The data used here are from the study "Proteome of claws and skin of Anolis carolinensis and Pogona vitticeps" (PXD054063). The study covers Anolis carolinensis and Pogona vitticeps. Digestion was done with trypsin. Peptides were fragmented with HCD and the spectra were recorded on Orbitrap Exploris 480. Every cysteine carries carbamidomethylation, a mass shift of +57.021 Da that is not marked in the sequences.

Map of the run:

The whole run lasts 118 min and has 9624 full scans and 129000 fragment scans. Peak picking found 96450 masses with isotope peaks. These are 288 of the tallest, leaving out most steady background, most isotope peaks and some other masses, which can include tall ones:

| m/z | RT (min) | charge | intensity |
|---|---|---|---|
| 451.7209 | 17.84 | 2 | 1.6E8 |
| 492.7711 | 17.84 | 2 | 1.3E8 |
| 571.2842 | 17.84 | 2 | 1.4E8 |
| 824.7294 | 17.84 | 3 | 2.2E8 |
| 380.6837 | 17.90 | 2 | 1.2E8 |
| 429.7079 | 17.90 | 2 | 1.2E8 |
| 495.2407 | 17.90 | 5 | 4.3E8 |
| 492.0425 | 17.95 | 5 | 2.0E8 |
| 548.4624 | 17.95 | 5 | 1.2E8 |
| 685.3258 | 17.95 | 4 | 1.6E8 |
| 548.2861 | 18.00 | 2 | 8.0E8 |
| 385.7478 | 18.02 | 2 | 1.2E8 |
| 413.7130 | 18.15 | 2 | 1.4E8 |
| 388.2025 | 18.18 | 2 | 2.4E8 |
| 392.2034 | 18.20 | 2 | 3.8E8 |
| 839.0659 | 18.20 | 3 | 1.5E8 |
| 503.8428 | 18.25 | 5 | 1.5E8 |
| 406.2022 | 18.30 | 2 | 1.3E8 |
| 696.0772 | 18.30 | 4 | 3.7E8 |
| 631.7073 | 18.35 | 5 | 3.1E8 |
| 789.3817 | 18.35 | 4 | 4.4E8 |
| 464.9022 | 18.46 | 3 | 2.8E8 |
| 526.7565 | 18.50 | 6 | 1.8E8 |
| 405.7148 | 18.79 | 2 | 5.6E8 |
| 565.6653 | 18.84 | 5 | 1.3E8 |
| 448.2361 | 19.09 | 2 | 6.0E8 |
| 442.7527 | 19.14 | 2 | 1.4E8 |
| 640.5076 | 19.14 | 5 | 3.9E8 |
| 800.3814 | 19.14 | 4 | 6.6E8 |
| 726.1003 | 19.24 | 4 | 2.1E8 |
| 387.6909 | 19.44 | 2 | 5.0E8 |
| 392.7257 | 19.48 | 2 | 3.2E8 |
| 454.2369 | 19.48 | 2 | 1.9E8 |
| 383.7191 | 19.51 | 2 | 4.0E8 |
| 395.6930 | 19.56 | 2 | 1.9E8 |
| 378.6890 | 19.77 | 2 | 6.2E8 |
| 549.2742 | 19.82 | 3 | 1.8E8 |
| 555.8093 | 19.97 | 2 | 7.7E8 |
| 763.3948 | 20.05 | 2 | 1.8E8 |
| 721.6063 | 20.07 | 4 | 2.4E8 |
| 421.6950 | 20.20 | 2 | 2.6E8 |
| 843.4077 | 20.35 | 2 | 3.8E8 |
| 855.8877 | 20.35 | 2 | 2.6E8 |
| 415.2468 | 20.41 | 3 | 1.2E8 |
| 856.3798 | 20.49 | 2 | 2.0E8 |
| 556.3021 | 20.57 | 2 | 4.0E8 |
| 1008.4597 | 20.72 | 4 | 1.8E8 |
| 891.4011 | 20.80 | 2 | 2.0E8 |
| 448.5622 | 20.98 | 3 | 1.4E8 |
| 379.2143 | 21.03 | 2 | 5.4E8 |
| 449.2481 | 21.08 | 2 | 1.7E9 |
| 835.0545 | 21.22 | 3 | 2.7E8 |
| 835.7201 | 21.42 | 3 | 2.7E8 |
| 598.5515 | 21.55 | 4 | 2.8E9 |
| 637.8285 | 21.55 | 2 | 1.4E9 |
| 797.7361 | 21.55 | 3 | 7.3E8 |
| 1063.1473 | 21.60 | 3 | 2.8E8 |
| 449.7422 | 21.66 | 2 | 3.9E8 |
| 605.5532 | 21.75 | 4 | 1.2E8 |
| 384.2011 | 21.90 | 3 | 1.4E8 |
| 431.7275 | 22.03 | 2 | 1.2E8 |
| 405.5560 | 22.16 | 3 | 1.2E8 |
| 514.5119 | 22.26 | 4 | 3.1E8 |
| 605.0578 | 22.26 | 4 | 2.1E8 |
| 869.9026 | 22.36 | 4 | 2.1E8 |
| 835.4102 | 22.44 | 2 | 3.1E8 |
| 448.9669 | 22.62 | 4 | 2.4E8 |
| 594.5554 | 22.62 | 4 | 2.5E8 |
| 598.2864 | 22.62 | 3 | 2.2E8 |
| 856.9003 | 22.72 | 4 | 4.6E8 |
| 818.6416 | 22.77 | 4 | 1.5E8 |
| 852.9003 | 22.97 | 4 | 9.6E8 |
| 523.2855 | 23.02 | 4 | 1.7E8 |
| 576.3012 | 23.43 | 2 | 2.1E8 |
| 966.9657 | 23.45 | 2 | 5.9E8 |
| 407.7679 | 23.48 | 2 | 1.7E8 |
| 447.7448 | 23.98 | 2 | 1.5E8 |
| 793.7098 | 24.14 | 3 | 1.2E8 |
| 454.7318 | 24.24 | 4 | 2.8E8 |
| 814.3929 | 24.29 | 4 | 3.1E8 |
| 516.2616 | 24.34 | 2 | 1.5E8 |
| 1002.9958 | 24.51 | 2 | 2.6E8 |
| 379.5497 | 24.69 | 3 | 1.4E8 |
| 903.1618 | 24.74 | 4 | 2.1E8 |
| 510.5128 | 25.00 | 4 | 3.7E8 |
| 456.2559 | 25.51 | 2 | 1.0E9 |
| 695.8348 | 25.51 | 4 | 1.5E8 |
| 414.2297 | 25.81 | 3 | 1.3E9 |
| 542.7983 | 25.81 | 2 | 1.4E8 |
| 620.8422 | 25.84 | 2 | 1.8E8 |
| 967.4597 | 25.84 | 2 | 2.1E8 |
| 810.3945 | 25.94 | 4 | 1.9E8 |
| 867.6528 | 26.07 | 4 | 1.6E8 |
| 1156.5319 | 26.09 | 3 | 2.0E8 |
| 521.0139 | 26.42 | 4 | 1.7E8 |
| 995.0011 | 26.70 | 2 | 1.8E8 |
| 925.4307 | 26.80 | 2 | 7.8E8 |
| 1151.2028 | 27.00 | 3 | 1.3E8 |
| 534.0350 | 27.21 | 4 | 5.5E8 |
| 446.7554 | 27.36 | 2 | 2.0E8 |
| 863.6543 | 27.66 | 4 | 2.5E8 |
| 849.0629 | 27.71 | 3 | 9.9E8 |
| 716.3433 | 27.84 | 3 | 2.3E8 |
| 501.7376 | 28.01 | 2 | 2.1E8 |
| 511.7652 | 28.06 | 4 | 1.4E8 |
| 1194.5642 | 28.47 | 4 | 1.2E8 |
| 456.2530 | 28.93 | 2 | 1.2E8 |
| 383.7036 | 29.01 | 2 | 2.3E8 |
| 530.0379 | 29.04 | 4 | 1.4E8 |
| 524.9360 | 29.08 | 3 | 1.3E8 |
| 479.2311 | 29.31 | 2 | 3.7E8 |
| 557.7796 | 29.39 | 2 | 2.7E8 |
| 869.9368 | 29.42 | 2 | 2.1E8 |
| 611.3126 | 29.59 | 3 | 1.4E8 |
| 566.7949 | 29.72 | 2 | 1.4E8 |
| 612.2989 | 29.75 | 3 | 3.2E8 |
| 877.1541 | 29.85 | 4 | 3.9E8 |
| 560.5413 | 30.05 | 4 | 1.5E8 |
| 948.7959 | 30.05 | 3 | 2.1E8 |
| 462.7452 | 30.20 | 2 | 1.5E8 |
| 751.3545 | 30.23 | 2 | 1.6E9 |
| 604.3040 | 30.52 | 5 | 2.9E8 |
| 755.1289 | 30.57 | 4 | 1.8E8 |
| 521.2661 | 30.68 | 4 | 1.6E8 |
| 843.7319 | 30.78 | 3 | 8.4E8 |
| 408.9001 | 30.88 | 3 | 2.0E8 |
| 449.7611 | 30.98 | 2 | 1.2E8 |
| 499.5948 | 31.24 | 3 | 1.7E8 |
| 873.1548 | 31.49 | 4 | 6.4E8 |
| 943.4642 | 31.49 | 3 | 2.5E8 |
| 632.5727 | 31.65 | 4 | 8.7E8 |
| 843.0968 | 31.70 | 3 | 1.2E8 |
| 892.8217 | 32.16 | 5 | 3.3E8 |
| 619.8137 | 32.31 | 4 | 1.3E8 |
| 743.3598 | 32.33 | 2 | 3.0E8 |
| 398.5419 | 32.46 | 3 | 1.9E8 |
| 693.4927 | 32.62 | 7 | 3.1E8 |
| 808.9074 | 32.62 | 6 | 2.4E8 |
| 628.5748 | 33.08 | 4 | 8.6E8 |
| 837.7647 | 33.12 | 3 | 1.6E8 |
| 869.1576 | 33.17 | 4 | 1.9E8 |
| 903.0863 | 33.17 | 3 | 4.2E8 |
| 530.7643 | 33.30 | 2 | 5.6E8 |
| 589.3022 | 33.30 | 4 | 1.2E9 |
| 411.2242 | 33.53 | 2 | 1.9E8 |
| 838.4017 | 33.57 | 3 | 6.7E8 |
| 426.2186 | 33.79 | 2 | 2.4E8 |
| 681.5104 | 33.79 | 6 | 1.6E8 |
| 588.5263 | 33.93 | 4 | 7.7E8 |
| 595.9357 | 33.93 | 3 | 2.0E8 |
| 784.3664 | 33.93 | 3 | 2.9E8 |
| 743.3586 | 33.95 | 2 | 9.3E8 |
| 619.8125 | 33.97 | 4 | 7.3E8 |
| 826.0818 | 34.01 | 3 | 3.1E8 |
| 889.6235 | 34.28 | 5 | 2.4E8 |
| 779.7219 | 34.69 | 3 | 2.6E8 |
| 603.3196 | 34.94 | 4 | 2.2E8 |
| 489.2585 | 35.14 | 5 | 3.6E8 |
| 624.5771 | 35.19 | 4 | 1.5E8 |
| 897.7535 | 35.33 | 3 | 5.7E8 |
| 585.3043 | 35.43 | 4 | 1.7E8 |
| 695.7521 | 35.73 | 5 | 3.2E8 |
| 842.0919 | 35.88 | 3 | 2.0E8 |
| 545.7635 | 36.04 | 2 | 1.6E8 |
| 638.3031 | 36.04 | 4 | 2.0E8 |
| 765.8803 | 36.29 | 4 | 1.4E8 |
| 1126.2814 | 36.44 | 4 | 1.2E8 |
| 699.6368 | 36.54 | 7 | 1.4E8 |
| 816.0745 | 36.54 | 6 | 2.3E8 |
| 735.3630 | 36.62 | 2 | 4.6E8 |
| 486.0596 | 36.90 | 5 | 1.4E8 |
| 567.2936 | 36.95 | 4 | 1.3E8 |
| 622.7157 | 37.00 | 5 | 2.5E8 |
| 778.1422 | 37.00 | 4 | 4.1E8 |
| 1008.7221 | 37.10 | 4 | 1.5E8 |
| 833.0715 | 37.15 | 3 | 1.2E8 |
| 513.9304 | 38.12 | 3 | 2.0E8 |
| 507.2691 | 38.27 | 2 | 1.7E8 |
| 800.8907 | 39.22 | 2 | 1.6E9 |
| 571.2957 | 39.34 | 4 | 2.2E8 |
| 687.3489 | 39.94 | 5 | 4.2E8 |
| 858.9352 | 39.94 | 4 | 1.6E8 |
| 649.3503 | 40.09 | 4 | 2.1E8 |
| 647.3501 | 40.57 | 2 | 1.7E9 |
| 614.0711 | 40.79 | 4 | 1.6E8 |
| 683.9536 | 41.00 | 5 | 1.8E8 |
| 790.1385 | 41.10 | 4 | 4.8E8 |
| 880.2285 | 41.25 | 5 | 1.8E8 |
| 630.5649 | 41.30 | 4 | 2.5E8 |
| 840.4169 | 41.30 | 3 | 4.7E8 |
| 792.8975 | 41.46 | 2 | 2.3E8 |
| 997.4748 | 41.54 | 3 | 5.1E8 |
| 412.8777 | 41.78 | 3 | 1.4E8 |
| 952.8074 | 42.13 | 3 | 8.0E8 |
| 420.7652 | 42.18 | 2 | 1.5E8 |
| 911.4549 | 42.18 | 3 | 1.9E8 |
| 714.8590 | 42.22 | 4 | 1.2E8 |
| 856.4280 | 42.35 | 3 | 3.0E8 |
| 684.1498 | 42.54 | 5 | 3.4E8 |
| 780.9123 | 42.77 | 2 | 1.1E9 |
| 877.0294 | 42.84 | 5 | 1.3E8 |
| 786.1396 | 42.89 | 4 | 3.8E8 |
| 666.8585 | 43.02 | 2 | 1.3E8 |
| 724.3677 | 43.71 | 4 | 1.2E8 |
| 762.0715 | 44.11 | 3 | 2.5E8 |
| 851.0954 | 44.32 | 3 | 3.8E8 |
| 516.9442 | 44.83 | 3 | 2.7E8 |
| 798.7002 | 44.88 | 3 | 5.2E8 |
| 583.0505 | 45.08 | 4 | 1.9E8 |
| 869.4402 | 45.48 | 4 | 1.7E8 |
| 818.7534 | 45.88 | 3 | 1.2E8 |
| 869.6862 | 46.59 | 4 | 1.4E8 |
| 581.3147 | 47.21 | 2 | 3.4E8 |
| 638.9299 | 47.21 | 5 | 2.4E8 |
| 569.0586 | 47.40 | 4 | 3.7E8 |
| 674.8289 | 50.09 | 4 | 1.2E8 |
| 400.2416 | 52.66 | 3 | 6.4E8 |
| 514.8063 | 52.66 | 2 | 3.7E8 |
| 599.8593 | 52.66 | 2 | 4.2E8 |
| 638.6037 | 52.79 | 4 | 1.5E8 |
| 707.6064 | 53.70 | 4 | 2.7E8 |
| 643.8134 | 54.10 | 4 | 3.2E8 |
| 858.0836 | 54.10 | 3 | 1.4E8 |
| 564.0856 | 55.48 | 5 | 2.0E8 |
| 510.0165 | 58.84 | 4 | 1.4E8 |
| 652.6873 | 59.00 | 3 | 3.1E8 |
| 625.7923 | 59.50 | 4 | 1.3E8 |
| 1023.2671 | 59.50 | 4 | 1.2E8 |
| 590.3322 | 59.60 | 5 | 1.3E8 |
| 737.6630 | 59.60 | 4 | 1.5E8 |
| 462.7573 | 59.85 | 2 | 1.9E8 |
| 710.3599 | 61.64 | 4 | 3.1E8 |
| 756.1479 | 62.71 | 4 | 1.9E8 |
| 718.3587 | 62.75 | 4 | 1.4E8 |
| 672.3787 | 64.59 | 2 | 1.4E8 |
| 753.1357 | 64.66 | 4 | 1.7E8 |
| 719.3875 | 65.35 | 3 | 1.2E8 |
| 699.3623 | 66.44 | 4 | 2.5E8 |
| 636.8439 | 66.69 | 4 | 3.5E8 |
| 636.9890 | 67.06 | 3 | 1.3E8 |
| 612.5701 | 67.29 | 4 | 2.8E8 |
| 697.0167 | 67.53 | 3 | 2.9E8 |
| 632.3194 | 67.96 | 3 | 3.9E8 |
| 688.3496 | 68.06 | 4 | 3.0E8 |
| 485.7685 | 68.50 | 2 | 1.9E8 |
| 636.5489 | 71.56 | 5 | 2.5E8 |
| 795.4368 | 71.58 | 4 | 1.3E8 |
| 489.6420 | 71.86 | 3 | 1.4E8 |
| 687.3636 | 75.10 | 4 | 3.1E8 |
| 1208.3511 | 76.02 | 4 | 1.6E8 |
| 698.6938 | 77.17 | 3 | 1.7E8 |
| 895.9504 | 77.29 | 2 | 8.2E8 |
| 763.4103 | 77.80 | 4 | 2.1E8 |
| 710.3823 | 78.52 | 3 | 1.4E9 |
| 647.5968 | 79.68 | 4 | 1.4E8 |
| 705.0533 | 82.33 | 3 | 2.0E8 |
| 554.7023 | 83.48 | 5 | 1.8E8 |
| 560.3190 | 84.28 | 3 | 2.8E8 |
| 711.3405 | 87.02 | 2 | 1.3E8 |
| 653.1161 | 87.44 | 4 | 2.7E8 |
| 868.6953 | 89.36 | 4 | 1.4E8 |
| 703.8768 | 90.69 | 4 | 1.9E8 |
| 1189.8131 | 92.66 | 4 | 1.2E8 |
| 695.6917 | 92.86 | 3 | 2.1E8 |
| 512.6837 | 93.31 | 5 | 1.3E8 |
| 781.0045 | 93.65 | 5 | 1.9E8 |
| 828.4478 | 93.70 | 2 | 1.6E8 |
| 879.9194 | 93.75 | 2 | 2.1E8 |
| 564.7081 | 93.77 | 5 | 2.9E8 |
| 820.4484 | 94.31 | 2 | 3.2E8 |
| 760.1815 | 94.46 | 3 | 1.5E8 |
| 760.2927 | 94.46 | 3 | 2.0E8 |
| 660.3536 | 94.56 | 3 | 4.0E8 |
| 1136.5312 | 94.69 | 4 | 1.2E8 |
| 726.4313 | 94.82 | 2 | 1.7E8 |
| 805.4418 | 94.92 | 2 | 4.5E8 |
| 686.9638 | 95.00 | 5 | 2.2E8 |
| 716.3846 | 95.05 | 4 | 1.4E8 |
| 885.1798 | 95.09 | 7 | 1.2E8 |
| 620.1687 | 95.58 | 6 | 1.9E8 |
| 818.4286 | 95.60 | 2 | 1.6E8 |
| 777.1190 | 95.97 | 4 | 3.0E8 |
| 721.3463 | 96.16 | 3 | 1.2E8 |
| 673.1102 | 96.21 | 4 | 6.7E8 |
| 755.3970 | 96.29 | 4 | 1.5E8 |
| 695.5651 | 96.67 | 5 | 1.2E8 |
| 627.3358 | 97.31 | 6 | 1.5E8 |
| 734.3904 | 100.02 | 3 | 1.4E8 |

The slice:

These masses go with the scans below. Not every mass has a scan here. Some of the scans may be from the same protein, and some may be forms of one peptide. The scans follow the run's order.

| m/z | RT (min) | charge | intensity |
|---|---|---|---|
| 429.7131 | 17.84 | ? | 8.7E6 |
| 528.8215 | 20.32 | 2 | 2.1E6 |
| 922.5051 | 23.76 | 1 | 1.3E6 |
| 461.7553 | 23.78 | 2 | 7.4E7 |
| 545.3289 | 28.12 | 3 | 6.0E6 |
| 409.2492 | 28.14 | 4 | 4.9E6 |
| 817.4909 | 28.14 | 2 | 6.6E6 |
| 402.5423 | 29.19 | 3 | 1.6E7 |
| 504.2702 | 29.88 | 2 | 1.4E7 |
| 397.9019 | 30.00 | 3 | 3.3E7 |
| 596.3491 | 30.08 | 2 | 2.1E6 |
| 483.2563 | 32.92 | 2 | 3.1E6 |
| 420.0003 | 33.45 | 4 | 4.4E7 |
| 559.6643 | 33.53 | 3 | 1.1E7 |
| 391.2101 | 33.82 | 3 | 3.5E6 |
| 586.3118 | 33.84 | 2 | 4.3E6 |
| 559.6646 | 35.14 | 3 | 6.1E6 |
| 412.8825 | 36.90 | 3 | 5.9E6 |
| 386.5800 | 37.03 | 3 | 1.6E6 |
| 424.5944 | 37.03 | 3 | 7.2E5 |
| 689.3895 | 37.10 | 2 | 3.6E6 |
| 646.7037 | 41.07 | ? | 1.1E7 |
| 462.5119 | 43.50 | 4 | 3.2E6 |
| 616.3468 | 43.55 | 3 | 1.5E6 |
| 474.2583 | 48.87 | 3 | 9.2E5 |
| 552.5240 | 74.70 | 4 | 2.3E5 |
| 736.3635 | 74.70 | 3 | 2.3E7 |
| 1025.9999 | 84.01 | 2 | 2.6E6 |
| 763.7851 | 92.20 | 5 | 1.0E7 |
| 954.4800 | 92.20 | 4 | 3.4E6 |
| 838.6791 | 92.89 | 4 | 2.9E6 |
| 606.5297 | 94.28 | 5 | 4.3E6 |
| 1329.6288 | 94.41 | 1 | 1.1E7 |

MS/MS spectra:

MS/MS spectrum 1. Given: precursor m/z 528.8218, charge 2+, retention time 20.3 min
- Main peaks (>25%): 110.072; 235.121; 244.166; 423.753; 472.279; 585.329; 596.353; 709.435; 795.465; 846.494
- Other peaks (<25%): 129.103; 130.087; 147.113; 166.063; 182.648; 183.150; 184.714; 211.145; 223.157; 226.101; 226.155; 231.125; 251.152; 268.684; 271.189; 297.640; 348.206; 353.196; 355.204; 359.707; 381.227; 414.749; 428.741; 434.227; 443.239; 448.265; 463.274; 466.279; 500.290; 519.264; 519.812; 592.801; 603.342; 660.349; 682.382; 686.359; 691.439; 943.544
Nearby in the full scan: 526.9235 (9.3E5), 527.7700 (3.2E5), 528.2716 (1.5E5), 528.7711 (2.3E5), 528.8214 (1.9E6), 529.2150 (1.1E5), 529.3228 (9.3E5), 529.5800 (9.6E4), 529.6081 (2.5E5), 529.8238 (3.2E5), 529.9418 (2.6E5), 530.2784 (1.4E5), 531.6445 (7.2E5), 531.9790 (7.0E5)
Assignment: LPHLSKHPK
Est. probability: 99%
Other contenders: none in contention
Peaks accounted for:
  110.072 Imm-H
  129.103 y1-H2O
  130.087 y1-NH3
  147.113 y1
  183.150 a2
  211.145 b2
  223.157 internal HL-CO
  226.155 y2-H2O
  235.121 internal PH
  244.166 y2
  251.152 internal HL
  348.206 b3
  353.196 internal SKH
  381.227 y3
  414.749 y7-H2O++
  423.753 y7++
  463.274 y8-H2O++
  466.279 internal HLSK
  472.279 y8++
  519.812 precursor-H2O++
  596.353 y5
  709.435 y6
  795.465 b7-H2O
  846.494 y7
  943.544 y8

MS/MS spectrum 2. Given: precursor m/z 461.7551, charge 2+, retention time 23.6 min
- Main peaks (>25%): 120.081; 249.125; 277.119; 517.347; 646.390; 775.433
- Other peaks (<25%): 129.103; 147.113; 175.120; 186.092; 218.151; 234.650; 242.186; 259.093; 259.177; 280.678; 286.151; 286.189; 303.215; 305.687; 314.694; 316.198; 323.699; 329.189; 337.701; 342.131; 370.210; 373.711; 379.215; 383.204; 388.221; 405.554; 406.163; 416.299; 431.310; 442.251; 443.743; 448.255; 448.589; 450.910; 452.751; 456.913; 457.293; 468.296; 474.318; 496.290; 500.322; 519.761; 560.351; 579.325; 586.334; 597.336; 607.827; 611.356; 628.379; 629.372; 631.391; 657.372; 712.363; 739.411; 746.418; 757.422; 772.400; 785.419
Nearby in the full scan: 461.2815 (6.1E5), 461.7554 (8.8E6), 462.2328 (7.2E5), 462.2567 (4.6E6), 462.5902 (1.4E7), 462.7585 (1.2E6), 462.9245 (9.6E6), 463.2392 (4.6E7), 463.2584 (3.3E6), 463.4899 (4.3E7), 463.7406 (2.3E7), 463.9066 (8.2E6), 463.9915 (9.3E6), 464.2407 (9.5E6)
Assignment: FEETLKR
Est. probability: 95%
Other contenders: none in contention
Peaks accounted for:
  120.081 Imm-F
  175.120 y1
  242.186 internal LK
  249.125 a2
  259.093 internal EE
  259.177 y4++
  277.119 b2
  286.189 y2-NH3
  303.215 y2
  314.694 y5-H2O++
  323.699 y5++
  379.215 y6-H2O++
  388.221 y6++
  406.163 b3
  416.299 y3
  452.751 precursor-H2O++
  500.322 y4-NH3
  517.347 y4
  628.379 y5-H2O
  646.390 y5
  757.422 y6-H2O
  775.433 y6

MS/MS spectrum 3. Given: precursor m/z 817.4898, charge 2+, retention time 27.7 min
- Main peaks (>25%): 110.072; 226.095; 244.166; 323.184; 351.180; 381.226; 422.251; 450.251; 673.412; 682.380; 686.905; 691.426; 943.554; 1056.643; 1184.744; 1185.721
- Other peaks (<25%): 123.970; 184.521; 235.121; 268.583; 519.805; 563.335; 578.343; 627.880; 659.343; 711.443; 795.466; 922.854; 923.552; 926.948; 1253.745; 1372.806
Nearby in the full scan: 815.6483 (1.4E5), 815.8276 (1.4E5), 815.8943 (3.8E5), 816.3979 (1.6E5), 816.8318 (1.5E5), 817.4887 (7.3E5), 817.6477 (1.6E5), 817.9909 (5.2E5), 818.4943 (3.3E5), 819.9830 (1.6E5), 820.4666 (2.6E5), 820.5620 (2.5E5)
Relative to scan 1, the neutral mass is about 577.34 Da heavier. Shared peaks include scan 1's y2, y3 and y8.
Assignment: GGVHVKLPHLSKHPK
Est. probability: 99%
Other contenders: none in contention
Peaks accounted for:
  110.072 Imm-H
  235.121 internal PH
  244.166 y2
  323.184 a4
  351.180 b4
  381.226 y3
  422.251 a5
  450.251 b5
  519.805 b10++
  563.335 b11++
  578.343 b6
  673.412 b7-H2O
  686.905 b13-H2O++
  691.426 b7
  943.554 y8
  1056.643 y9
  1184.744 y10
  1253.745 b12
  1372.806 b13-H2O

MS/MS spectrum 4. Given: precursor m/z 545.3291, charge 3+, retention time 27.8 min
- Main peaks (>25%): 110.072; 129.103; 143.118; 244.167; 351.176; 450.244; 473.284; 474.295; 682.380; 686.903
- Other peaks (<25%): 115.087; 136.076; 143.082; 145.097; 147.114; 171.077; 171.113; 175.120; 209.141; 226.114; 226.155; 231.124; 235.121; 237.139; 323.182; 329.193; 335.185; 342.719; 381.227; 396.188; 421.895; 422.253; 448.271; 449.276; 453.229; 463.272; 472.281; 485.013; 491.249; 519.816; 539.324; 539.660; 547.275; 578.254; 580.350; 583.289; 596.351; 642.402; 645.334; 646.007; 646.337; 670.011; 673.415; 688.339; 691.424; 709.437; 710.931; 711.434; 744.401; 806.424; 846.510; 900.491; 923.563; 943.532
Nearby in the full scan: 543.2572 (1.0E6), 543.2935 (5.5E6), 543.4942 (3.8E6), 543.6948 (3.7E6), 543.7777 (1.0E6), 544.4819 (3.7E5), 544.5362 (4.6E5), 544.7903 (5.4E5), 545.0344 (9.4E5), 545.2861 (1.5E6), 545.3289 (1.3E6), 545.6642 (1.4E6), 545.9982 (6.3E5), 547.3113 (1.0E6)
Same neutral mass as scan 3, in a different charge state and at about the same time. Shared peaks include that scan's b4, b5, b7, b10++, y2 and y3.
Assignment: GGVHVKLPHLSKHPK
Est. probability: 99%
Other contenders: none in contention
Peaks accounted for:
  110.072 Imm-H
  129.103 y1-H2O
  147.114 y1
  226.155 y2-H2O
  244.167 y2
  323.182 a4
  351.176 b4
  381.227 y3
  422.253 a5
  450.244 b5
  463.272 b9++
  472.281 y8++
  519.816 b10++
  539.324 precursor-H2O+++
  539.660 precursor-NH3+++
  596.351 y5
  642.402 y11++
  673.415 b7-H2O
  686.903 b13-H2O++
  691.424 b7
  709.437 y6
  710.931 y12++
  711.434 y12++ 13C
  846.510 y7
  943.532 y8

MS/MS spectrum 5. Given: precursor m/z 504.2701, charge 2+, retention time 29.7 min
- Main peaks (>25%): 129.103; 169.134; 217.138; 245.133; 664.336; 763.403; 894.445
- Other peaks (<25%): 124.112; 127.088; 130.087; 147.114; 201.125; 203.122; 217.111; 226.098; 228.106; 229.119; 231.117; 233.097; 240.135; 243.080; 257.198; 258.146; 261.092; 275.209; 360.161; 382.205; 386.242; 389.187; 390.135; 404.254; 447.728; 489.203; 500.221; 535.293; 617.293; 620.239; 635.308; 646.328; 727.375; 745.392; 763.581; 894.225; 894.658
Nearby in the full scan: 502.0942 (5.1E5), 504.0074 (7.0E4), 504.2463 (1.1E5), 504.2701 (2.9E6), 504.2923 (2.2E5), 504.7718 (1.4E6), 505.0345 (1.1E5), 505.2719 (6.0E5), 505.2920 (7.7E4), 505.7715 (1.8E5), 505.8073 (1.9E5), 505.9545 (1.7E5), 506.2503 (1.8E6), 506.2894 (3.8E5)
Assignment: LMVEMEKK
Est. probability: 99%
Other contenders: none in contention
Peaks accounted for:
  129.103 y1-H2O
  130.087 y1-NH3
  147.114 y1
  201.125 internal VE-CO
  203.122 internal MV-CO
  217.138 a2
  229.119 internal VE
  231.117 internal MV
  233.097 internal EM-CO
  240.135 internal EK-H2O
  243.080 internal EM-H2O
  245.133 b2
  257.198 y2-H2O
  258.146 internal EK
  261.092 internal EM
  275.209 y2
  360.161 internal MVE
  382.205 y6++
  386.242 y3-H2O
  389.187 internal MEK
  390.135 internal EME
  404.254 y3
  447.728 y7++
  489.203 internal VEME
  535.293 y4
  646.328 y5-H2O
  664.336 y5
  745.392 y6-H2O
  763.403 y6
  894.445 y7

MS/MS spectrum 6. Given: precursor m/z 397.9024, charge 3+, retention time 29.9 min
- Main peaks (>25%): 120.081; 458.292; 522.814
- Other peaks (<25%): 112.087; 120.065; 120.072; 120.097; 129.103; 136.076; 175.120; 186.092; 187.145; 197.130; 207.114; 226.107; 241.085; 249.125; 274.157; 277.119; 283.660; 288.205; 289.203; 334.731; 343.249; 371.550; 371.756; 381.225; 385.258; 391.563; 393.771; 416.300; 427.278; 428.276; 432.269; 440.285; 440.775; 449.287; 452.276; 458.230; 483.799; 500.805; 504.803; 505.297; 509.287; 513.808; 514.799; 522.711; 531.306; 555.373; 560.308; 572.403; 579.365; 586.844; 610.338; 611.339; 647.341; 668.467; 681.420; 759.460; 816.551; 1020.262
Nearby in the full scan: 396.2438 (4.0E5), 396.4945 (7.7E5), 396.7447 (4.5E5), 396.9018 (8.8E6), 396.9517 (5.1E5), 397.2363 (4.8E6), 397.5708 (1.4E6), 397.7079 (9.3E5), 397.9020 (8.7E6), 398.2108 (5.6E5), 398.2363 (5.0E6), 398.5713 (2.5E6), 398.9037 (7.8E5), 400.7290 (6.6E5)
Compared with scan 2, the neutral mass is about 269.19 Da heavier. Recurring here: that scan's b2 and y1. Moved by the same mass, divided by the ion's charge: that scan's y2 to 572.403 (y4 here), y4++ to 393.771 (y6++ here), y5++ to 458.292 (y7++ here), y6++ to 522.814 (y8++ here).
Assignment: FEETLKRLR
Est. probability: 99%
Other contenders: none in contention
Peaks accounted for:
  112.087 Imm-R-NH3
  120.081 Imm-F
  175.120 y1
  249.125 a2
  277.119 b2
  288.205 y2
  334.731 y5-NH3++
  343.249 y5++
  385.258 y6-NH3++
  393.771 y6++
  427.278 y3-NH3
  449.287 y7-H2O++
  458.292 y7++
  509.287 b8++
  513.808 y8-H2O++
  522.814 y8++
  555.373 y4-NH3
  572.403 y4

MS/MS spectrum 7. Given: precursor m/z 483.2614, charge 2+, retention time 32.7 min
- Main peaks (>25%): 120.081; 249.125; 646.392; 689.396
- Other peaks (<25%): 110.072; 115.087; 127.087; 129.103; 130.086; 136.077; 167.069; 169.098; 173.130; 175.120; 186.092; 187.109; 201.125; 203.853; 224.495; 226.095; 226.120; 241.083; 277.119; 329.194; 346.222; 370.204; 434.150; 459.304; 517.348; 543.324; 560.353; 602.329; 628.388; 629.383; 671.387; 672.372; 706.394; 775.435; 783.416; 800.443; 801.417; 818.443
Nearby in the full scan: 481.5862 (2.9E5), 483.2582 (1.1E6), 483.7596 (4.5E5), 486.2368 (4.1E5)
Compared with scan 2, the neutral mass is about 43.01 Da heavier. Recurring here: scan 2's b2 and y1. Moved by the same mass: scan 2's y2 to 346.222, y3 to 459.304, y4 to 560.353, y5 to 689.396, y6 to 818.443.
Assignment: FEETLK(carb)R
Est. probability: 90%
Other contenders: none in contention
Peaks accounted for:
  120.081 Imm-F
  175.120 y1
  249.125 a2
  277.119 b2
  329.194 y2-NH3
  346.222 y2
  459.304 y3
  543.324 y4-NH3
  560.353 y4
  671.387 y5-H2O
  672.372 y5-NH3
  689.396 y5
  801.417 y6-NH3
  818.443 y6

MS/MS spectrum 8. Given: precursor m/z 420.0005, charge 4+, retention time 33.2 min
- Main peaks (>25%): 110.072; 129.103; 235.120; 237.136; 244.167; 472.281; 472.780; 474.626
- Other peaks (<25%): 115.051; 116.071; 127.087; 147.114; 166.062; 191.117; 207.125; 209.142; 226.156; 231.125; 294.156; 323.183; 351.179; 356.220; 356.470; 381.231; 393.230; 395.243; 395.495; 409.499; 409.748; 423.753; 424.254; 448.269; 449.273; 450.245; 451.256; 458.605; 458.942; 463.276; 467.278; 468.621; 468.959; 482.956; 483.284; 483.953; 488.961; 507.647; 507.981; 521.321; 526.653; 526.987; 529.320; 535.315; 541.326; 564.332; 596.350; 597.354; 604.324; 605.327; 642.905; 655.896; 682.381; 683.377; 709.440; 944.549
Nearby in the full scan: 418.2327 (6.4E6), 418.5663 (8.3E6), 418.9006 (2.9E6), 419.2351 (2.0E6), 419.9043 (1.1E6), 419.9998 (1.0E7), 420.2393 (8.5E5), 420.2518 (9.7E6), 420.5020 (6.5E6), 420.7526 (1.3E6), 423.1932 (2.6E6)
Relative to scan 4, the neutral mass is about 43.01 Da heavier. The peaks in common include that scan's b4, b5, y1, y2, y3, y5, y6 and y8++. Moved by the same mass, divided by the ion's charge: that scan's b10++ to 541.326.
Assignment: GGVHVK(carb)LPHLSKHPK
Est. probability: 90%
Other contenders: none in contention
Peaks accounted for:
  110.072 Imm-H
  115.051 b2
  129.103 y1-H2O
  147.114 y1
  191.117 y3++
  226.156 y2-H2O
  244.167 y2
  294.156 internal GVH
  323.183 a4
  351.179 b4
  381.231 y3
  393.230 internal GVHV
  423.753 y7++
  450.245 b5
  463.276 y8-H2O++
  472.281 y8++
  521.321 internal HVK(carb)L
  541.326 b10++
  596.350 y5
  604.324 b6-NH3
  709.440 y6

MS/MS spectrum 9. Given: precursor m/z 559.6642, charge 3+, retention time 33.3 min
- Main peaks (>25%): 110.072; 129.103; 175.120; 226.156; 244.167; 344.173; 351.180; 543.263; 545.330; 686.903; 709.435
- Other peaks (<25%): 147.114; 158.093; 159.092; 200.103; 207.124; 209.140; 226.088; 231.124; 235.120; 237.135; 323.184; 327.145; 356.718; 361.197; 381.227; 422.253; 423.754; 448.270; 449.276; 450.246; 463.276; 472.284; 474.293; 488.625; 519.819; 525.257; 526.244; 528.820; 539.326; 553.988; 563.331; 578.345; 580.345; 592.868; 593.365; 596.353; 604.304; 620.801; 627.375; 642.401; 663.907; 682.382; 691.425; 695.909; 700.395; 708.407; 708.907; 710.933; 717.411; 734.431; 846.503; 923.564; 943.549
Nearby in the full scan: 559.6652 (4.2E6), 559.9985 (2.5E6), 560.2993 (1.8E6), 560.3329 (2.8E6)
The same neutral mass as scan 8, in a different charge state and at about the same time. Recurring here: that scan's b5, y1, y2, y3, y5, y6, y7++ and y8++.
Assignment: GGVHVK(carb)LPHLSKHPK
Est. probability: 75%
Other contenders: (carb)-GGVHVKLPHLSKHPK, 10%
Localization is not certain.
Peaks accounted for, assuming the first:
  110.072 Imm-H
  129.103 y1-H2O
  147.114 y1
  226.156 y2-H2O
  244.167 y2
  323.184 a4
  351.180 b4
  381.227 y3
  422.253 a5
  423.754 y7++
  450.246 b5
  463.276 y8-H2O++
  472.284 y8++
  488.625 y12+++
  519.819 y9-H2O++
  528.820 y9++
  553.988 precursor-NH3+++
  563.331 internal PHLSK
  578.345 y5-H2O
  596.353 y5
  663.907 y11++
  691.425 y6-H2O
  700.395 internal PHLSKH
  708.407 b13-H2O++
  708.907 b13-NH3++
  709.435 y6
  717.411 b13++
  734.431 b7
  846.503 y7
  943.549 y8

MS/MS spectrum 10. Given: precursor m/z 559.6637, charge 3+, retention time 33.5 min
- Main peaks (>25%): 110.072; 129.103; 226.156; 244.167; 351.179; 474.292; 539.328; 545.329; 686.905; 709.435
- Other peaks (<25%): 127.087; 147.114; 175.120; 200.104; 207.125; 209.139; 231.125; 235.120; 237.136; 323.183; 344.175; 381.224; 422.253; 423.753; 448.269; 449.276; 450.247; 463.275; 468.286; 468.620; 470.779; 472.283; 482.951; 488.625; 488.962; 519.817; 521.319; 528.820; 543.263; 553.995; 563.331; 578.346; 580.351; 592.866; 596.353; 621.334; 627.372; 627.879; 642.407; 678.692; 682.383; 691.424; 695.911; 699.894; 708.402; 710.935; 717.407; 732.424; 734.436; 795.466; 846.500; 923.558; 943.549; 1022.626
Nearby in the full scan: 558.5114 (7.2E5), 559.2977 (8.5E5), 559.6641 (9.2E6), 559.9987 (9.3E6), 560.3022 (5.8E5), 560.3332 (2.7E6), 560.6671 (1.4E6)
The same neutral mass as scan 8, in a different charge state and at about the same time. Shared peaks include that scan's b5, y1, y2, y3, y5, y6, y7++ and y8++.
Assignment: GGVHVK(carb)LPHLSKHPK
Est. probability: 60%
Other contenders: (carb)-GGVHVKLPHLSKHPK, 20%
Localization is not certain.
Peaks accounted for, assuming the first:
  110.072 Imm-H
  129.103 y1-H2O
  147.114 y1
  207.125 internal PH-CO
  209.139 internal VH-CO
  226.156 y2-H2O
  235.120 internal PH
  237.136 internal VH
  244.167 y2
  323.183 a4
  351.179 b4
  381.224 y3
  422.253 a5
  423.753 y7++
  450.247 b5
  463.275 y8-H2O++
  472.283 y8++
  488.625 y12+++
  488.962 y12+++ 13C
  519.817 y9-H2O++
  521.319 internal HVK(carb)L
  528.820 y9++
  553.995 precursor-NH3+++
  563.331 internal PHLSK
  578.346 y5-H2O
  596.353 y5
  691.424 y6-H2O
  708.402 b13-H2O++
  709.435 y6
  717.407 b13++
  732.424 y12++
  734.436 b7
  846.500 y7
  943.549 y8

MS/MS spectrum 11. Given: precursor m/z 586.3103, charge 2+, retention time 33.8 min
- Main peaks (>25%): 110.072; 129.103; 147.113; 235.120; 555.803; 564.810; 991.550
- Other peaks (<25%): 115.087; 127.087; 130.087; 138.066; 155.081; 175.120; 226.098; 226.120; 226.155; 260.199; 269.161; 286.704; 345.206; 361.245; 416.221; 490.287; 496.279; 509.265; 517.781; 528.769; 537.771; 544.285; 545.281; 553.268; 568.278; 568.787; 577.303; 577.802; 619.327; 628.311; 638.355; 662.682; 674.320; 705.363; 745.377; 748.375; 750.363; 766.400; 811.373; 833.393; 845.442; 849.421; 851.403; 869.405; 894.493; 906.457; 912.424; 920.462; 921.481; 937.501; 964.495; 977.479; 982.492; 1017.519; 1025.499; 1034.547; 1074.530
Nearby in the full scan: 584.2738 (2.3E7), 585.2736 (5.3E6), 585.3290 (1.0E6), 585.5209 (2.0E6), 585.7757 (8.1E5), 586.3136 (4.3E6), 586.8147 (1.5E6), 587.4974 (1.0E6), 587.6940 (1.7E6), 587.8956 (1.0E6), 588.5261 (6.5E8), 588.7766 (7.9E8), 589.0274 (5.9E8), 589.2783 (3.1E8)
Assignment: HPK(carb)FEETLK
Est. probability: 90%
Other contenders: none in contention
Peaks accounted for:
  110.072 Imm-H
  129.103 y1-H2O
  130.087 y1-NH3
  147.113 y1
  235.120 b2
  260.199 y2
  269.161 internal PK(carb)
  361.245 y3
  490.287 y4
  509.265 y8-NH3++
  517.781 y8++
  577.303 precursor-H2O++
  577.802 precursor-NH3++
  619.327 y5
  674.320 internal PK(carb)FEE
  748.375 y6-H2O
  766.400 y6
  811.373 b6
  912.424 b7
  920.462 y7-NH3
  937.501 y7
  1017.519 y8-NH3
  1025.499 b8
  1034.547 y8

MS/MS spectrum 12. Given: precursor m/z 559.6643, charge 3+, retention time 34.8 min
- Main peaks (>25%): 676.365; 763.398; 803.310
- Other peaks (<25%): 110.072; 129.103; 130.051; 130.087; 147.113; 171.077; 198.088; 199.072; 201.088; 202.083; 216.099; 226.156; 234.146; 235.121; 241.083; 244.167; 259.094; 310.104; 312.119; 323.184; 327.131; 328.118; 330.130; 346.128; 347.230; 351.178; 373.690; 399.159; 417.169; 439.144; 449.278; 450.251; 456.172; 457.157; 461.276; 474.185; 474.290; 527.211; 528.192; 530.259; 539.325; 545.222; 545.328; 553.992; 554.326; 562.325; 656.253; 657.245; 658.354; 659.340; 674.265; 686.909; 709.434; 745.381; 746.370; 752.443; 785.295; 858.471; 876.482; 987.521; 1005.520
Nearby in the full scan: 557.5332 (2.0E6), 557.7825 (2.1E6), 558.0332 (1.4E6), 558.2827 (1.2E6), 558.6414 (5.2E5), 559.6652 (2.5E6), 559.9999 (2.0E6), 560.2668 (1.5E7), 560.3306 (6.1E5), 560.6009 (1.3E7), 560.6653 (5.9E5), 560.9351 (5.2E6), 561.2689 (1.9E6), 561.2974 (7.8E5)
Assignment: GGVHVKLPHLSK(carb)HPK
Est. probability: 35%
Other contenders: none in contention
Peaks accounted for:
  110.072 Imm-H
  129.103 y1-H2O
  130.087 y1-NH3
  147.113 y1
  226.156 y2-H2O
  244.167 y2
  323.184 a4
  351.178 b4
  450.251 b5
  553.992 precursor-NH3+++
  554.326 b11-H2O++
  752.443 y6

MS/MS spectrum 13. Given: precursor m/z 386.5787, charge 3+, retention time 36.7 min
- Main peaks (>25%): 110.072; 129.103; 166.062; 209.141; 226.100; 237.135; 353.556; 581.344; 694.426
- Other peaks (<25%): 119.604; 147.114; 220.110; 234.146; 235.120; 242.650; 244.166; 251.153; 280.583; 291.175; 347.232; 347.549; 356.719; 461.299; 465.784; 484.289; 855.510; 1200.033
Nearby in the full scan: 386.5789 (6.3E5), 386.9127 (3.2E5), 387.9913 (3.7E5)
Assignment: VHVKLPHLSK
Est. probability: 99%
Other contenders: none in contention
Peaks accounted for:
  110.072 Imm-H
  129.103 y1-H2O
  147.114 y1
  209.141 a2
  234.146 y2
  235.120 internal PH
  237.135 b2
  242.650 y4++
  251.153 internal HL
  291.175 y5++
  347.232 y3
  353.556 y9+++
  461.299 y8++
  484.289 y4
  581.344 y5
  694.426 y6

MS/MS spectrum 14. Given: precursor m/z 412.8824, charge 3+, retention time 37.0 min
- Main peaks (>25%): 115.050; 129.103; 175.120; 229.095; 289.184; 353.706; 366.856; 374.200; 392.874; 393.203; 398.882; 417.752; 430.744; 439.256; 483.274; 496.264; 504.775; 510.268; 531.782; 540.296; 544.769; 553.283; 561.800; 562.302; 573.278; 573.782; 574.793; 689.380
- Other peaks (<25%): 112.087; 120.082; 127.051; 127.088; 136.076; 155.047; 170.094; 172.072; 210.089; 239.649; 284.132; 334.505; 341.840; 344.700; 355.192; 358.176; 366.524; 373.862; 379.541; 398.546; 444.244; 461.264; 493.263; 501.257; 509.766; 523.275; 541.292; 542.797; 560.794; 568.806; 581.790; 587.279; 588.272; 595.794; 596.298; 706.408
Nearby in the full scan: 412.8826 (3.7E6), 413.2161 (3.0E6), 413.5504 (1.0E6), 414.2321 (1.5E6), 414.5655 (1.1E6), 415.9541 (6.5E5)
Assignment: GGNMK(carb)EVFRR
Est. probability: 70%
Other contenders: (carb)-GGNMKEVFRR, 20%
Localization is not certain.
Peaks accounted for, assuming the first:
  112.087 Imm-R-NH3
  115.050 b2
  120.082 Imm-F
  172.072 internal GN
  175.120 y1
  229.095 b3
  239.649 y3++
  289.184 y4++
  344.700 y5-H2O++
  353.706 y5++
  430.744 y6-NH3++
  439.256 y6++
  461.264 y3-NH3
  496.264 y7-NH3++
  504.775 y7++
  553.283 y8-NH3++
  561.800 y8++
  562.302 y8++ 13C
  581.790 y9-NH3++
  689.380 y5-NH3
  706.408 y5

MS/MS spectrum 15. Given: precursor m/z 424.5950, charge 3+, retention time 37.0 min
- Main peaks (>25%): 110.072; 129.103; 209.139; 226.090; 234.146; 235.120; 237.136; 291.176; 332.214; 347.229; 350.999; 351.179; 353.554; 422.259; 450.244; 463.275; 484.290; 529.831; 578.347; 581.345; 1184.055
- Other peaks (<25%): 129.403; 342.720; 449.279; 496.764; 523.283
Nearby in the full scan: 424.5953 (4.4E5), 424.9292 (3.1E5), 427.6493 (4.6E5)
Relative to scan 13, this peptide measures about 114.05 Da heavier. The two peak together, so the shorter may have broken off the longer in the ion source. The peaks in common include that scan's y2, y3, y4, y5, y5++ and y9+++. Moved by the same mass: that scan's b2 to 351.179 (b4 here).
Assignment: GGVHVKLPHLSK
Est. probability: 99%
Other contenders: none in contention
Peaks accounted for:
  110.072 Imm-H
  129.103 y1-H2O
  209.139 internal VH-CO
  234.146 y2
  235.120 internal PH
  237.136 internal VH
  291.176 y5++
  347.229 y3
  351.179 b4
  353.554 y9+++
  450.244 b5
  463.275 b9++
  484.290 y4
  529.831 y9++
  578.347 b6
  581.345 y5

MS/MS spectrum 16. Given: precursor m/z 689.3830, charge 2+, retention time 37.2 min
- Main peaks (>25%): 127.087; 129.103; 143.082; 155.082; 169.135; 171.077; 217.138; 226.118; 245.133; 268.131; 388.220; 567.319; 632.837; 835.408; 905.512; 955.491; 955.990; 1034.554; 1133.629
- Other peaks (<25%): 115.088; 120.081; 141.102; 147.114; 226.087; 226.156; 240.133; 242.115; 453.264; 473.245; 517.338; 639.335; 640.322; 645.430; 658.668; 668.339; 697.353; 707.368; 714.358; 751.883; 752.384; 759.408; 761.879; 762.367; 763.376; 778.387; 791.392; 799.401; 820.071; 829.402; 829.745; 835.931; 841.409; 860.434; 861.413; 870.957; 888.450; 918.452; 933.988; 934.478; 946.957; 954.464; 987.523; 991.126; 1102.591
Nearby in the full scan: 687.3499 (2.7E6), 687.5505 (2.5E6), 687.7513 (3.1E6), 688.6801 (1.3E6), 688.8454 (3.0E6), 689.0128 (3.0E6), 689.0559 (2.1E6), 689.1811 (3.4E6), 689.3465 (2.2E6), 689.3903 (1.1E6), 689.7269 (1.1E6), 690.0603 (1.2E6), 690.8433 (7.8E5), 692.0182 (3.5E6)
Against scan 5, this peptide measures about 370.23 Da heavier. Recurring here: that scan's b2 and y1. Moved by the same mass, divided by the ion's charge: that scan's y2 to 645.430 (y5 here), y4 to 905.512 (y7 here), y5 to 1034.554 (y8 here), y6 to 1133.629 (y9 here), y6++ to 567.319 (y9++ here).
Assignment: LMVEMEKKLEK
Est. probability: 99%
Other contenders: none in contention
Peaks accounted for:
  129.103 y1-H2O
  147.114 y1
  217.138 a2
  245.133 b2
  453.264 y7++
  473.245 b4
  517.338 y4
  567.319 y9++
  632.837 y10++
  645.430 y5
  861.413 b7
  905.512 y7
  1034.554 y8
  1102.591 b9
  1133.629 y9

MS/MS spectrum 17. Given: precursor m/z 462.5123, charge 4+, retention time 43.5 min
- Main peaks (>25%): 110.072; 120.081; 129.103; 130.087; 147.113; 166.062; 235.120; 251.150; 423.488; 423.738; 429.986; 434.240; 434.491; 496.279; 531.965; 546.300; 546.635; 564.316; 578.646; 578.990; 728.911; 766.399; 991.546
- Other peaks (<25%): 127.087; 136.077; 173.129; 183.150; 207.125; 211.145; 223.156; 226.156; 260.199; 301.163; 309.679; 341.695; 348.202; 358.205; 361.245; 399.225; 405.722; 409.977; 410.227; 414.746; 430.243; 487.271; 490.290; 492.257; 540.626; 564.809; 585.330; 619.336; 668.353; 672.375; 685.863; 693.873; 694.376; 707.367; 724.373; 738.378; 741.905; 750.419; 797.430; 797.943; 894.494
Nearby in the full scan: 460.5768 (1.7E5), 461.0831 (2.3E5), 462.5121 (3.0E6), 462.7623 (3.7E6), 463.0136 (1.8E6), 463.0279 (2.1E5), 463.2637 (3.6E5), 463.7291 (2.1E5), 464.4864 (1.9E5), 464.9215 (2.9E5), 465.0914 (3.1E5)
Against scan 11, the neutral mass is about 675.41 Da heavier. Recurring here: that scan's y1, y2, y3, y4, y5 and y6.
Assignment: LPHLSK(carb)HPKFEETLK
Est. probability: 85%
Other contenders: none in contention
Peaks accounted for:
  110.072 Imm-H
  120.081 Imm-F
  129.103 y1-H2O
  130.087 y1-NH3
  147.113 y1
  183.150 a2
  207.125 internal PH-CO
  211.145 b2
  223.156 internal HL-CO
  226.156 internal PK
  235.120 internal PH
  251.150 internal HL
  260.199 y2
  301.163 y5-H2O++
  348.202 b3
  361.245 y3
  409.977 y13++++
  410.227 y13++++ 13C
  434.240 y14++++
  434.491 y14++++ 13C
  487.271 y8-H2O++
  490.290 y4
  496.279 y8++
  546.300 y13+++
  546.635 y13+++ 13C
  564.809 y9++
  578.646 y14+++
  619.336 y5
  693.873 y11++
  694.376 y11++ 13C
  741.905 y12-NH3++
  750.419 y12++
  766.399 y6
  894.494 y7
  991.546 y8

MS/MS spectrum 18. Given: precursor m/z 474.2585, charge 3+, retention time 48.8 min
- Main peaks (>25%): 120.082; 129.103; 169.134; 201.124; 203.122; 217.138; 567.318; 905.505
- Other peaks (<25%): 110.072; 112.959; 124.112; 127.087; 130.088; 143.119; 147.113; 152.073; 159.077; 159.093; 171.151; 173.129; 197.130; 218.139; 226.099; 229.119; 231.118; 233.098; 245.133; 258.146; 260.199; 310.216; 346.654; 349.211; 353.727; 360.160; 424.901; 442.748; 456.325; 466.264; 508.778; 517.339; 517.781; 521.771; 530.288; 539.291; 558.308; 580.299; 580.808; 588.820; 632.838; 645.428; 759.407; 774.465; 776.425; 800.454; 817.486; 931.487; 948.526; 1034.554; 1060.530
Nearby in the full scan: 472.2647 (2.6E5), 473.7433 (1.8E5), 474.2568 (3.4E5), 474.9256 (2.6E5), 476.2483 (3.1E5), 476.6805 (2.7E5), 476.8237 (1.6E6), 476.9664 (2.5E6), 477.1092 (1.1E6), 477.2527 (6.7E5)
Assignment: no confident match

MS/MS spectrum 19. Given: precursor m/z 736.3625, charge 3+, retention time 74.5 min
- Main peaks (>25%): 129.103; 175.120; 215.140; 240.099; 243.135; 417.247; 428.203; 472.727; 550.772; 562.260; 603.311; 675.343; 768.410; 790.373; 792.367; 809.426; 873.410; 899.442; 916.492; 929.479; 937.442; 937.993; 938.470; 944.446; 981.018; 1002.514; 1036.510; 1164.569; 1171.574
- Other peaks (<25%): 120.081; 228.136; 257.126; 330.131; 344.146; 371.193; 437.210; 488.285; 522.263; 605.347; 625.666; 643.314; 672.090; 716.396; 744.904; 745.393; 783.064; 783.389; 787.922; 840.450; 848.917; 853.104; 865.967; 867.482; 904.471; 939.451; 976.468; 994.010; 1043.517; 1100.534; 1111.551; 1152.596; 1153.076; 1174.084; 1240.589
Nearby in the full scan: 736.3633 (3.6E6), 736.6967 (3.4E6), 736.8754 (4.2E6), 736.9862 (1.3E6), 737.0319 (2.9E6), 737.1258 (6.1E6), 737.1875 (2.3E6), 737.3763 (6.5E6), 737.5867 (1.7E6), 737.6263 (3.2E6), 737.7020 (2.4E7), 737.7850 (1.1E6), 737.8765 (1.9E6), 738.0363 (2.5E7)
Assignment: RGTGGVDTEAVGAVFDISNADR
Est. probability: 99%
Other contenders: none in contention
Peaks accounted for:
  120.081 Imm-F
  175.120 y1
  228.136 internal AVG
  428.203 b9-H2O++
  437.210 b9++
  472.727 b10++
  522.263 b11++
  550.772 b12++
  562.260 y5
  643.314 b7
  675.343 y6
  790.373 y7
  873.410 b9
  937.442 y8
  944.446 b10
  1036.510 y9
  1043.517 b11
  1100.534 b12
  1164.569 y11
  1171.574 b13

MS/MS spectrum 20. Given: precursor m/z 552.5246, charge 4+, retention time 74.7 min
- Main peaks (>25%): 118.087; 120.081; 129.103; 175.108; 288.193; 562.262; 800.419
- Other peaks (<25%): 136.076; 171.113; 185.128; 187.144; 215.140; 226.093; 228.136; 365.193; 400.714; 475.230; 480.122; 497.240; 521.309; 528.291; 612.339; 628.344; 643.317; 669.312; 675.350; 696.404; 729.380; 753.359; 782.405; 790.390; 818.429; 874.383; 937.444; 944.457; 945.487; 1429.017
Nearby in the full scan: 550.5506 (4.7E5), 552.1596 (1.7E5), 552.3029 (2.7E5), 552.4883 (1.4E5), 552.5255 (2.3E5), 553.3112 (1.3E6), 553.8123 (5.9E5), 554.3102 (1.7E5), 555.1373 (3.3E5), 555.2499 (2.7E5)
Same neutral mass as scan 19, in a different charge state and at about the same time. Shared peaks include that scan's b7, b10, y5, y6, y7 and y8.
Assignment: RGTGGVDTEAVGAVFDISNADR
Est. probability: 90%
Other contenders: none in contention
Peaks accounted for:
  120.081 Imm-F
  228.136 internal AVG
  475.230 y4
  528.291 b6
  562.262 y5
  643.317 b7
  675.350 y6
  790.390 y7
  937.444 y8
  944.457 b10

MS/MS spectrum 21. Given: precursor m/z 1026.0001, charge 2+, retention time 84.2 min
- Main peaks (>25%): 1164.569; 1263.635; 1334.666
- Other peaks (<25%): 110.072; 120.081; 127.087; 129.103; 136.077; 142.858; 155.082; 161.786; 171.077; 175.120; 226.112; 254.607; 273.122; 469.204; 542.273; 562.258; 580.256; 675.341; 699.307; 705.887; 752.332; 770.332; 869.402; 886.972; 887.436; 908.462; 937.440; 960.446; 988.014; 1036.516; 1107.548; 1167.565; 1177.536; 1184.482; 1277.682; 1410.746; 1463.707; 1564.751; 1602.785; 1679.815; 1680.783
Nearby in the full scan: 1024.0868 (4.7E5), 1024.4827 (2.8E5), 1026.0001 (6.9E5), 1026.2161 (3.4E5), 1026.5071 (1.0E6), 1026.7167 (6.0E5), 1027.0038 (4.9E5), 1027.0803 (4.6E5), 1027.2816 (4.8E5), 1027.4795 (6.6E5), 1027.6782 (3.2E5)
Relative to scan 19, this peptide measures about 156.08 Da lighter. Recurring here: that scan's y1, y5, y6, y8, y9 and y11.
Assignment: GTGGVDTEAVGAVFDISNADR
Est. probability: 90%
Other contenders: none in contention
Peaks accounted for:
  120.081 Imm-F
  175.120 y1
  273.122 b4
  469.204 b6-H2O
  562.258 y5
  675.341 y6
  699.307 b8-H2O
  770.332 b9-H2O
  869.402 b10-H2O
  937.440 y8
  1036.516 y9
  1107.548 y10
  1164.569 y11
  1263.635 y12
  1334.666 y13
  1463.707 y14
  1564.751 y15
  1679.815 y16

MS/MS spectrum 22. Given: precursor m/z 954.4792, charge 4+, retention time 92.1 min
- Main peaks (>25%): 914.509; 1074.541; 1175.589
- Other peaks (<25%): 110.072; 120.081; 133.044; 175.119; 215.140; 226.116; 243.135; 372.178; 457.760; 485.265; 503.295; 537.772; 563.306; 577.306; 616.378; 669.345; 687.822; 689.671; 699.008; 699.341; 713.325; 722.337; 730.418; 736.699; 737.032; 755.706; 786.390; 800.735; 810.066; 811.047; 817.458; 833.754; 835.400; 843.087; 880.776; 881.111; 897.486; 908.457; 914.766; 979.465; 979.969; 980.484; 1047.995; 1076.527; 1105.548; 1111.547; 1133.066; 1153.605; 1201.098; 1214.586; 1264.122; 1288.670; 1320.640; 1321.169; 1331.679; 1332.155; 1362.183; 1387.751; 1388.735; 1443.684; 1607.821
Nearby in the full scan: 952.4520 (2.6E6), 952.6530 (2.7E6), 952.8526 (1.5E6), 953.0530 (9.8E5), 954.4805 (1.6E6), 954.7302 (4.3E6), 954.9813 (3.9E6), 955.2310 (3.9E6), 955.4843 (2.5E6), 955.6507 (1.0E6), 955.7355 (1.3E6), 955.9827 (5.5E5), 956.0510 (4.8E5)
Assignment: IEEIFKQAGHPFMWNEHLGYVLTCPSNLGTGLR
Est. probability: 99%
Other contenders: none in contention
Peaks accounted for:
  110.072 Imm-H
  120.081 Imm-F
  133.044 Imm-C(cam)
  175.119 y1
  215.140 a2
  243.135 b2
  372.178 b3
  457.760 y9++
  485.265 b4
  503.295 y5
  537.772 y10++
  577.306 b10++
  616.378 y6
  699.008 b17+++
  699.341 b17+++ 13C
  730.418 y7
  736.699 b18+++
  737.032 b18+++ 13C
  755.706 b19+++
  810.066 b20+++
  817.458 y8
  843.087 b21+++
  880.776 b22+++
  881.111 b22+++ 13C
  897.486 y9-NH3
  914.509 y9
  979.465 b16++
  979.969 b16++ 13C
  1047.995 b17++
  1074.541 y10
  1133.066 b19++
  1153.605 b10
  1175.589 y11
  1201.098 y21-NH3++
  1214.586 b20++
  1264.122 b21++
  1288.670 y12
  1362.183 b23-H2O++
  1387.751 y13
  1607.821 y15

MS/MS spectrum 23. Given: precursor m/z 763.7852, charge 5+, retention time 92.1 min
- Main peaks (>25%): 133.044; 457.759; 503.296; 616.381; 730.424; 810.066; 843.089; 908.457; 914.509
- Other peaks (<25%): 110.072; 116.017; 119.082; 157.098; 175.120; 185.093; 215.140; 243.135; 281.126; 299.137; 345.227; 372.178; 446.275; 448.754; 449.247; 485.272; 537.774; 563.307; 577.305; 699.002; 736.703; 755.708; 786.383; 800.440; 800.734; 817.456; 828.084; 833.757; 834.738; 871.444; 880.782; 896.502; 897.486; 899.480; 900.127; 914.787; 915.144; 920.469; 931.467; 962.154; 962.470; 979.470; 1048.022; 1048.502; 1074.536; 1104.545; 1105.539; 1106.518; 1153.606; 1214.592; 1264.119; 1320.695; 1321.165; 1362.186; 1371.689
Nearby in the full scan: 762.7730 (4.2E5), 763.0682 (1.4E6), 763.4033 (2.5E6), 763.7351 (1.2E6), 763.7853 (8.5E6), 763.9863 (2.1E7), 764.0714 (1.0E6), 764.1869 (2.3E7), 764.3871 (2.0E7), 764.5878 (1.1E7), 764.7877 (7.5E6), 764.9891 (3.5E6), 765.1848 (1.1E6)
Same neutral mass as scan 22, at another charge and at about the same time. Shared peaks include that scan's y5, y6, y7, y8, y9, y9++, y10 and y10++.
Assignment: IEEIFKQAGHPFMWNEHLGYVLTCPSNLGTGLR
Est. probability: 99%
Other contenders: none in contention
Peaks accounted for:
  110.072 Imm-H
  133.044 Imm-C(cam)
  157.098 internal PS-CO
  175.120 y1
  185.093 internal PS
  215.140 a2
  243.135 b2
  281.126 internal PSN-H2O
  299.137 internal PSN
  345.227 y3
  372.178 b3
  446.275 y4
  448.754 y9-H2O++
  449.247 y9-NH3++
  457.759 y9++
  503.296 y5
  537.774 y10++
  577.305 b10++
  616.381 y6
  699.002 b17+++
  730.424 y7
  736.703 b18+++
  755.708 b19+++
  810.066 b20+++
  817.456 y8
  843.089 b21+++
  880.782 b22+++
  896.502 y9-H2O
  897.486 y9-NH3
  914.509 y9
  979.470 b16++
  1074.536 y10
  1104.545 b18++
  1153.606 b10
  1214.592 b20++
  1264.119 b21++
  1362.186 b23-H2O++

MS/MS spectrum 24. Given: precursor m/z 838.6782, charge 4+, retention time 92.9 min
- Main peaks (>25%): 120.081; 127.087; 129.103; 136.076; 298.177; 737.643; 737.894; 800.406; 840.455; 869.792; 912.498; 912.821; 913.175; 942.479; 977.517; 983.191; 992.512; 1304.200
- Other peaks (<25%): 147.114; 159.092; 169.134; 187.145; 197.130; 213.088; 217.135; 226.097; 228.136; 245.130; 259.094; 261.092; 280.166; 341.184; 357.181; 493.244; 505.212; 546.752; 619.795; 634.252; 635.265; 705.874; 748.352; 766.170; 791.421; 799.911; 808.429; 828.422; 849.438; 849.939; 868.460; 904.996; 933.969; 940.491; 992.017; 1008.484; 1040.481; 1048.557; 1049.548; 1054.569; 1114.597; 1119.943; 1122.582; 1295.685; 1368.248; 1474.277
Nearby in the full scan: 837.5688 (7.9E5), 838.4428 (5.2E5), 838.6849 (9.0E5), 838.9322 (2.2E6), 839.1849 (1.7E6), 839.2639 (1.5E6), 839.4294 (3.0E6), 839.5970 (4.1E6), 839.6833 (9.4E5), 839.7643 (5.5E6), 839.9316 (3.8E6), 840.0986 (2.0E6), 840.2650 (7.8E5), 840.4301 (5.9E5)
Assignment: GIWHNDNK(carb)TFLVWVNEEDHLRVISMQK
Est. probability: 40%
Other contenders: none in contention
Peaks accounted for:
  120.081 Imm-F
  129.103 y1-H2O
  147.114 y1
  159.092 Imm-W
  493.244 y4
  546.752 b9-NH3++
  619.795 b10-H2O++
  799.911 y13++
  800.406 y13++ 13C
  849.438 y14++
  849.939 y14++ 13C
  868.460 b14-H2O++
  933.969 y15-NH3++
  942.479 y15++
  992.017 y16++
  992.512 y16++ 13C
  1008.484 b8
  1048.557 y17++

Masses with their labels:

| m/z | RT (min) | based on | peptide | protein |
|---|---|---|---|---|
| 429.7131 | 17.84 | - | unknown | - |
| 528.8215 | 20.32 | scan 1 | LPHLSKHPK | CKM |
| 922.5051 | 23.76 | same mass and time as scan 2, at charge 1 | FEETLKR | CKM |
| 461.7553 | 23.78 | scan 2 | FEETLKR | CKM |
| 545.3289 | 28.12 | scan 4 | GGVHVKLPHLSKHPK | CKM |
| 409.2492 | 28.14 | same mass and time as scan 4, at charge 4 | GGVHVKLPHLSKHPK | CKM |
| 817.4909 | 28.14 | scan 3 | GGVHVKLPHLSKHPK | CKM |
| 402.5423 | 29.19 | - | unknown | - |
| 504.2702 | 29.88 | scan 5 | LMVEMEKK | CKM |
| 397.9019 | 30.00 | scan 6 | FEETLKRLR | CKM |
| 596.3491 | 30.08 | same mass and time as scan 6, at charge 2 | FEETLKRLR | CKM |
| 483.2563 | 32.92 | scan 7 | FEETLK(carb)R | CKM |
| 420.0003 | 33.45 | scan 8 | GGVHVK(carb)LPHLSKHPK | CKM |
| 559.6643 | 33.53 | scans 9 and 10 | GGVHVK(carb)LPHLSKHPK (site uncertain) | CKM |
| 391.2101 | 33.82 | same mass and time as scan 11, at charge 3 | HPK(carb)FEETLK | CKM |
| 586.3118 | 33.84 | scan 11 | HPK(carb)FEETLK | CKM |
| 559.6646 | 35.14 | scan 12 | GGVHVKLPHLSK(carb)HPK (only a guess) | CKM, if the peptide is right |
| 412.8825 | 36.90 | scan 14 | GGNMK(carb)EVFRR (site uncertain) | CKM |
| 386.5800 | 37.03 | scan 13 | VHVKLPHLSK | CKM |
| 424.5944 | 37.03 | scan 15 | GGVHVKLPHLSK | CKM |
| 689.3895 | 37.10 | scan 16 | LMVEMEKKLEK | CKM |
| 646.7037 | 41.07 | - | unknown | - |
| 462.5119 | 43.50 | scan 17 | LPHLSK(carb)HPKFEETLK | CKM |
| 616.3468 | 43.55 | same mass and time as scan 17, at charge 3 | LPHLSK(carb)HPKFEETLK | CKM |
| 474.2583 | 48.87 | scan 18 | unknown | - |
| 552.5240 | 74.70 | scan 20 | RGTGGVDTEAVGAVFDISNADR | CKM |
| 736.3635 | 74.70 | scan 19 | RGTGGVDTEAVGAVFDISNADR | CKM |
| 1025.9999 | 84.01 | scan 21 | GTGGVDTEAVGAVFDISNADR | CKM |
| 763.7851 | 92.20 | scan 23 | IEEIFKQAGHPFMWNEHLGYVLTCPSNLGTGLR | CKM |
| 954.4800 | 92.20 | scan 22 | IEEIFKQAGHPFMWNEHLGYVLTCPSNLGTGLR | CKM |
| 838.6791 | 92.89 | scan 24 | GIWHNDNK(carb)TFLVWVNEEDHLRVISMQK (only a guess) | CKM, if the peptide is right |
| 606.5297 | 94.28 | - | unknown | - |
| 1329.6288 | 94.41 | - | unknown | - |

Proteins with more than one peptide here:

- Scans 1, 2, 3, 4, 5, 6, 7, 8, 9, 11, 13, 14, 15, 16, 17, 19, 20, 21, 22 and 23: 14 peptides of Creatine kinase M-type (CKM, A0A6J0T6F6). These scans cover residues 243-252, 260-316, 320-341 and 359-369 of its 381 residues. Scans 10, 12 and 24 may belong here too.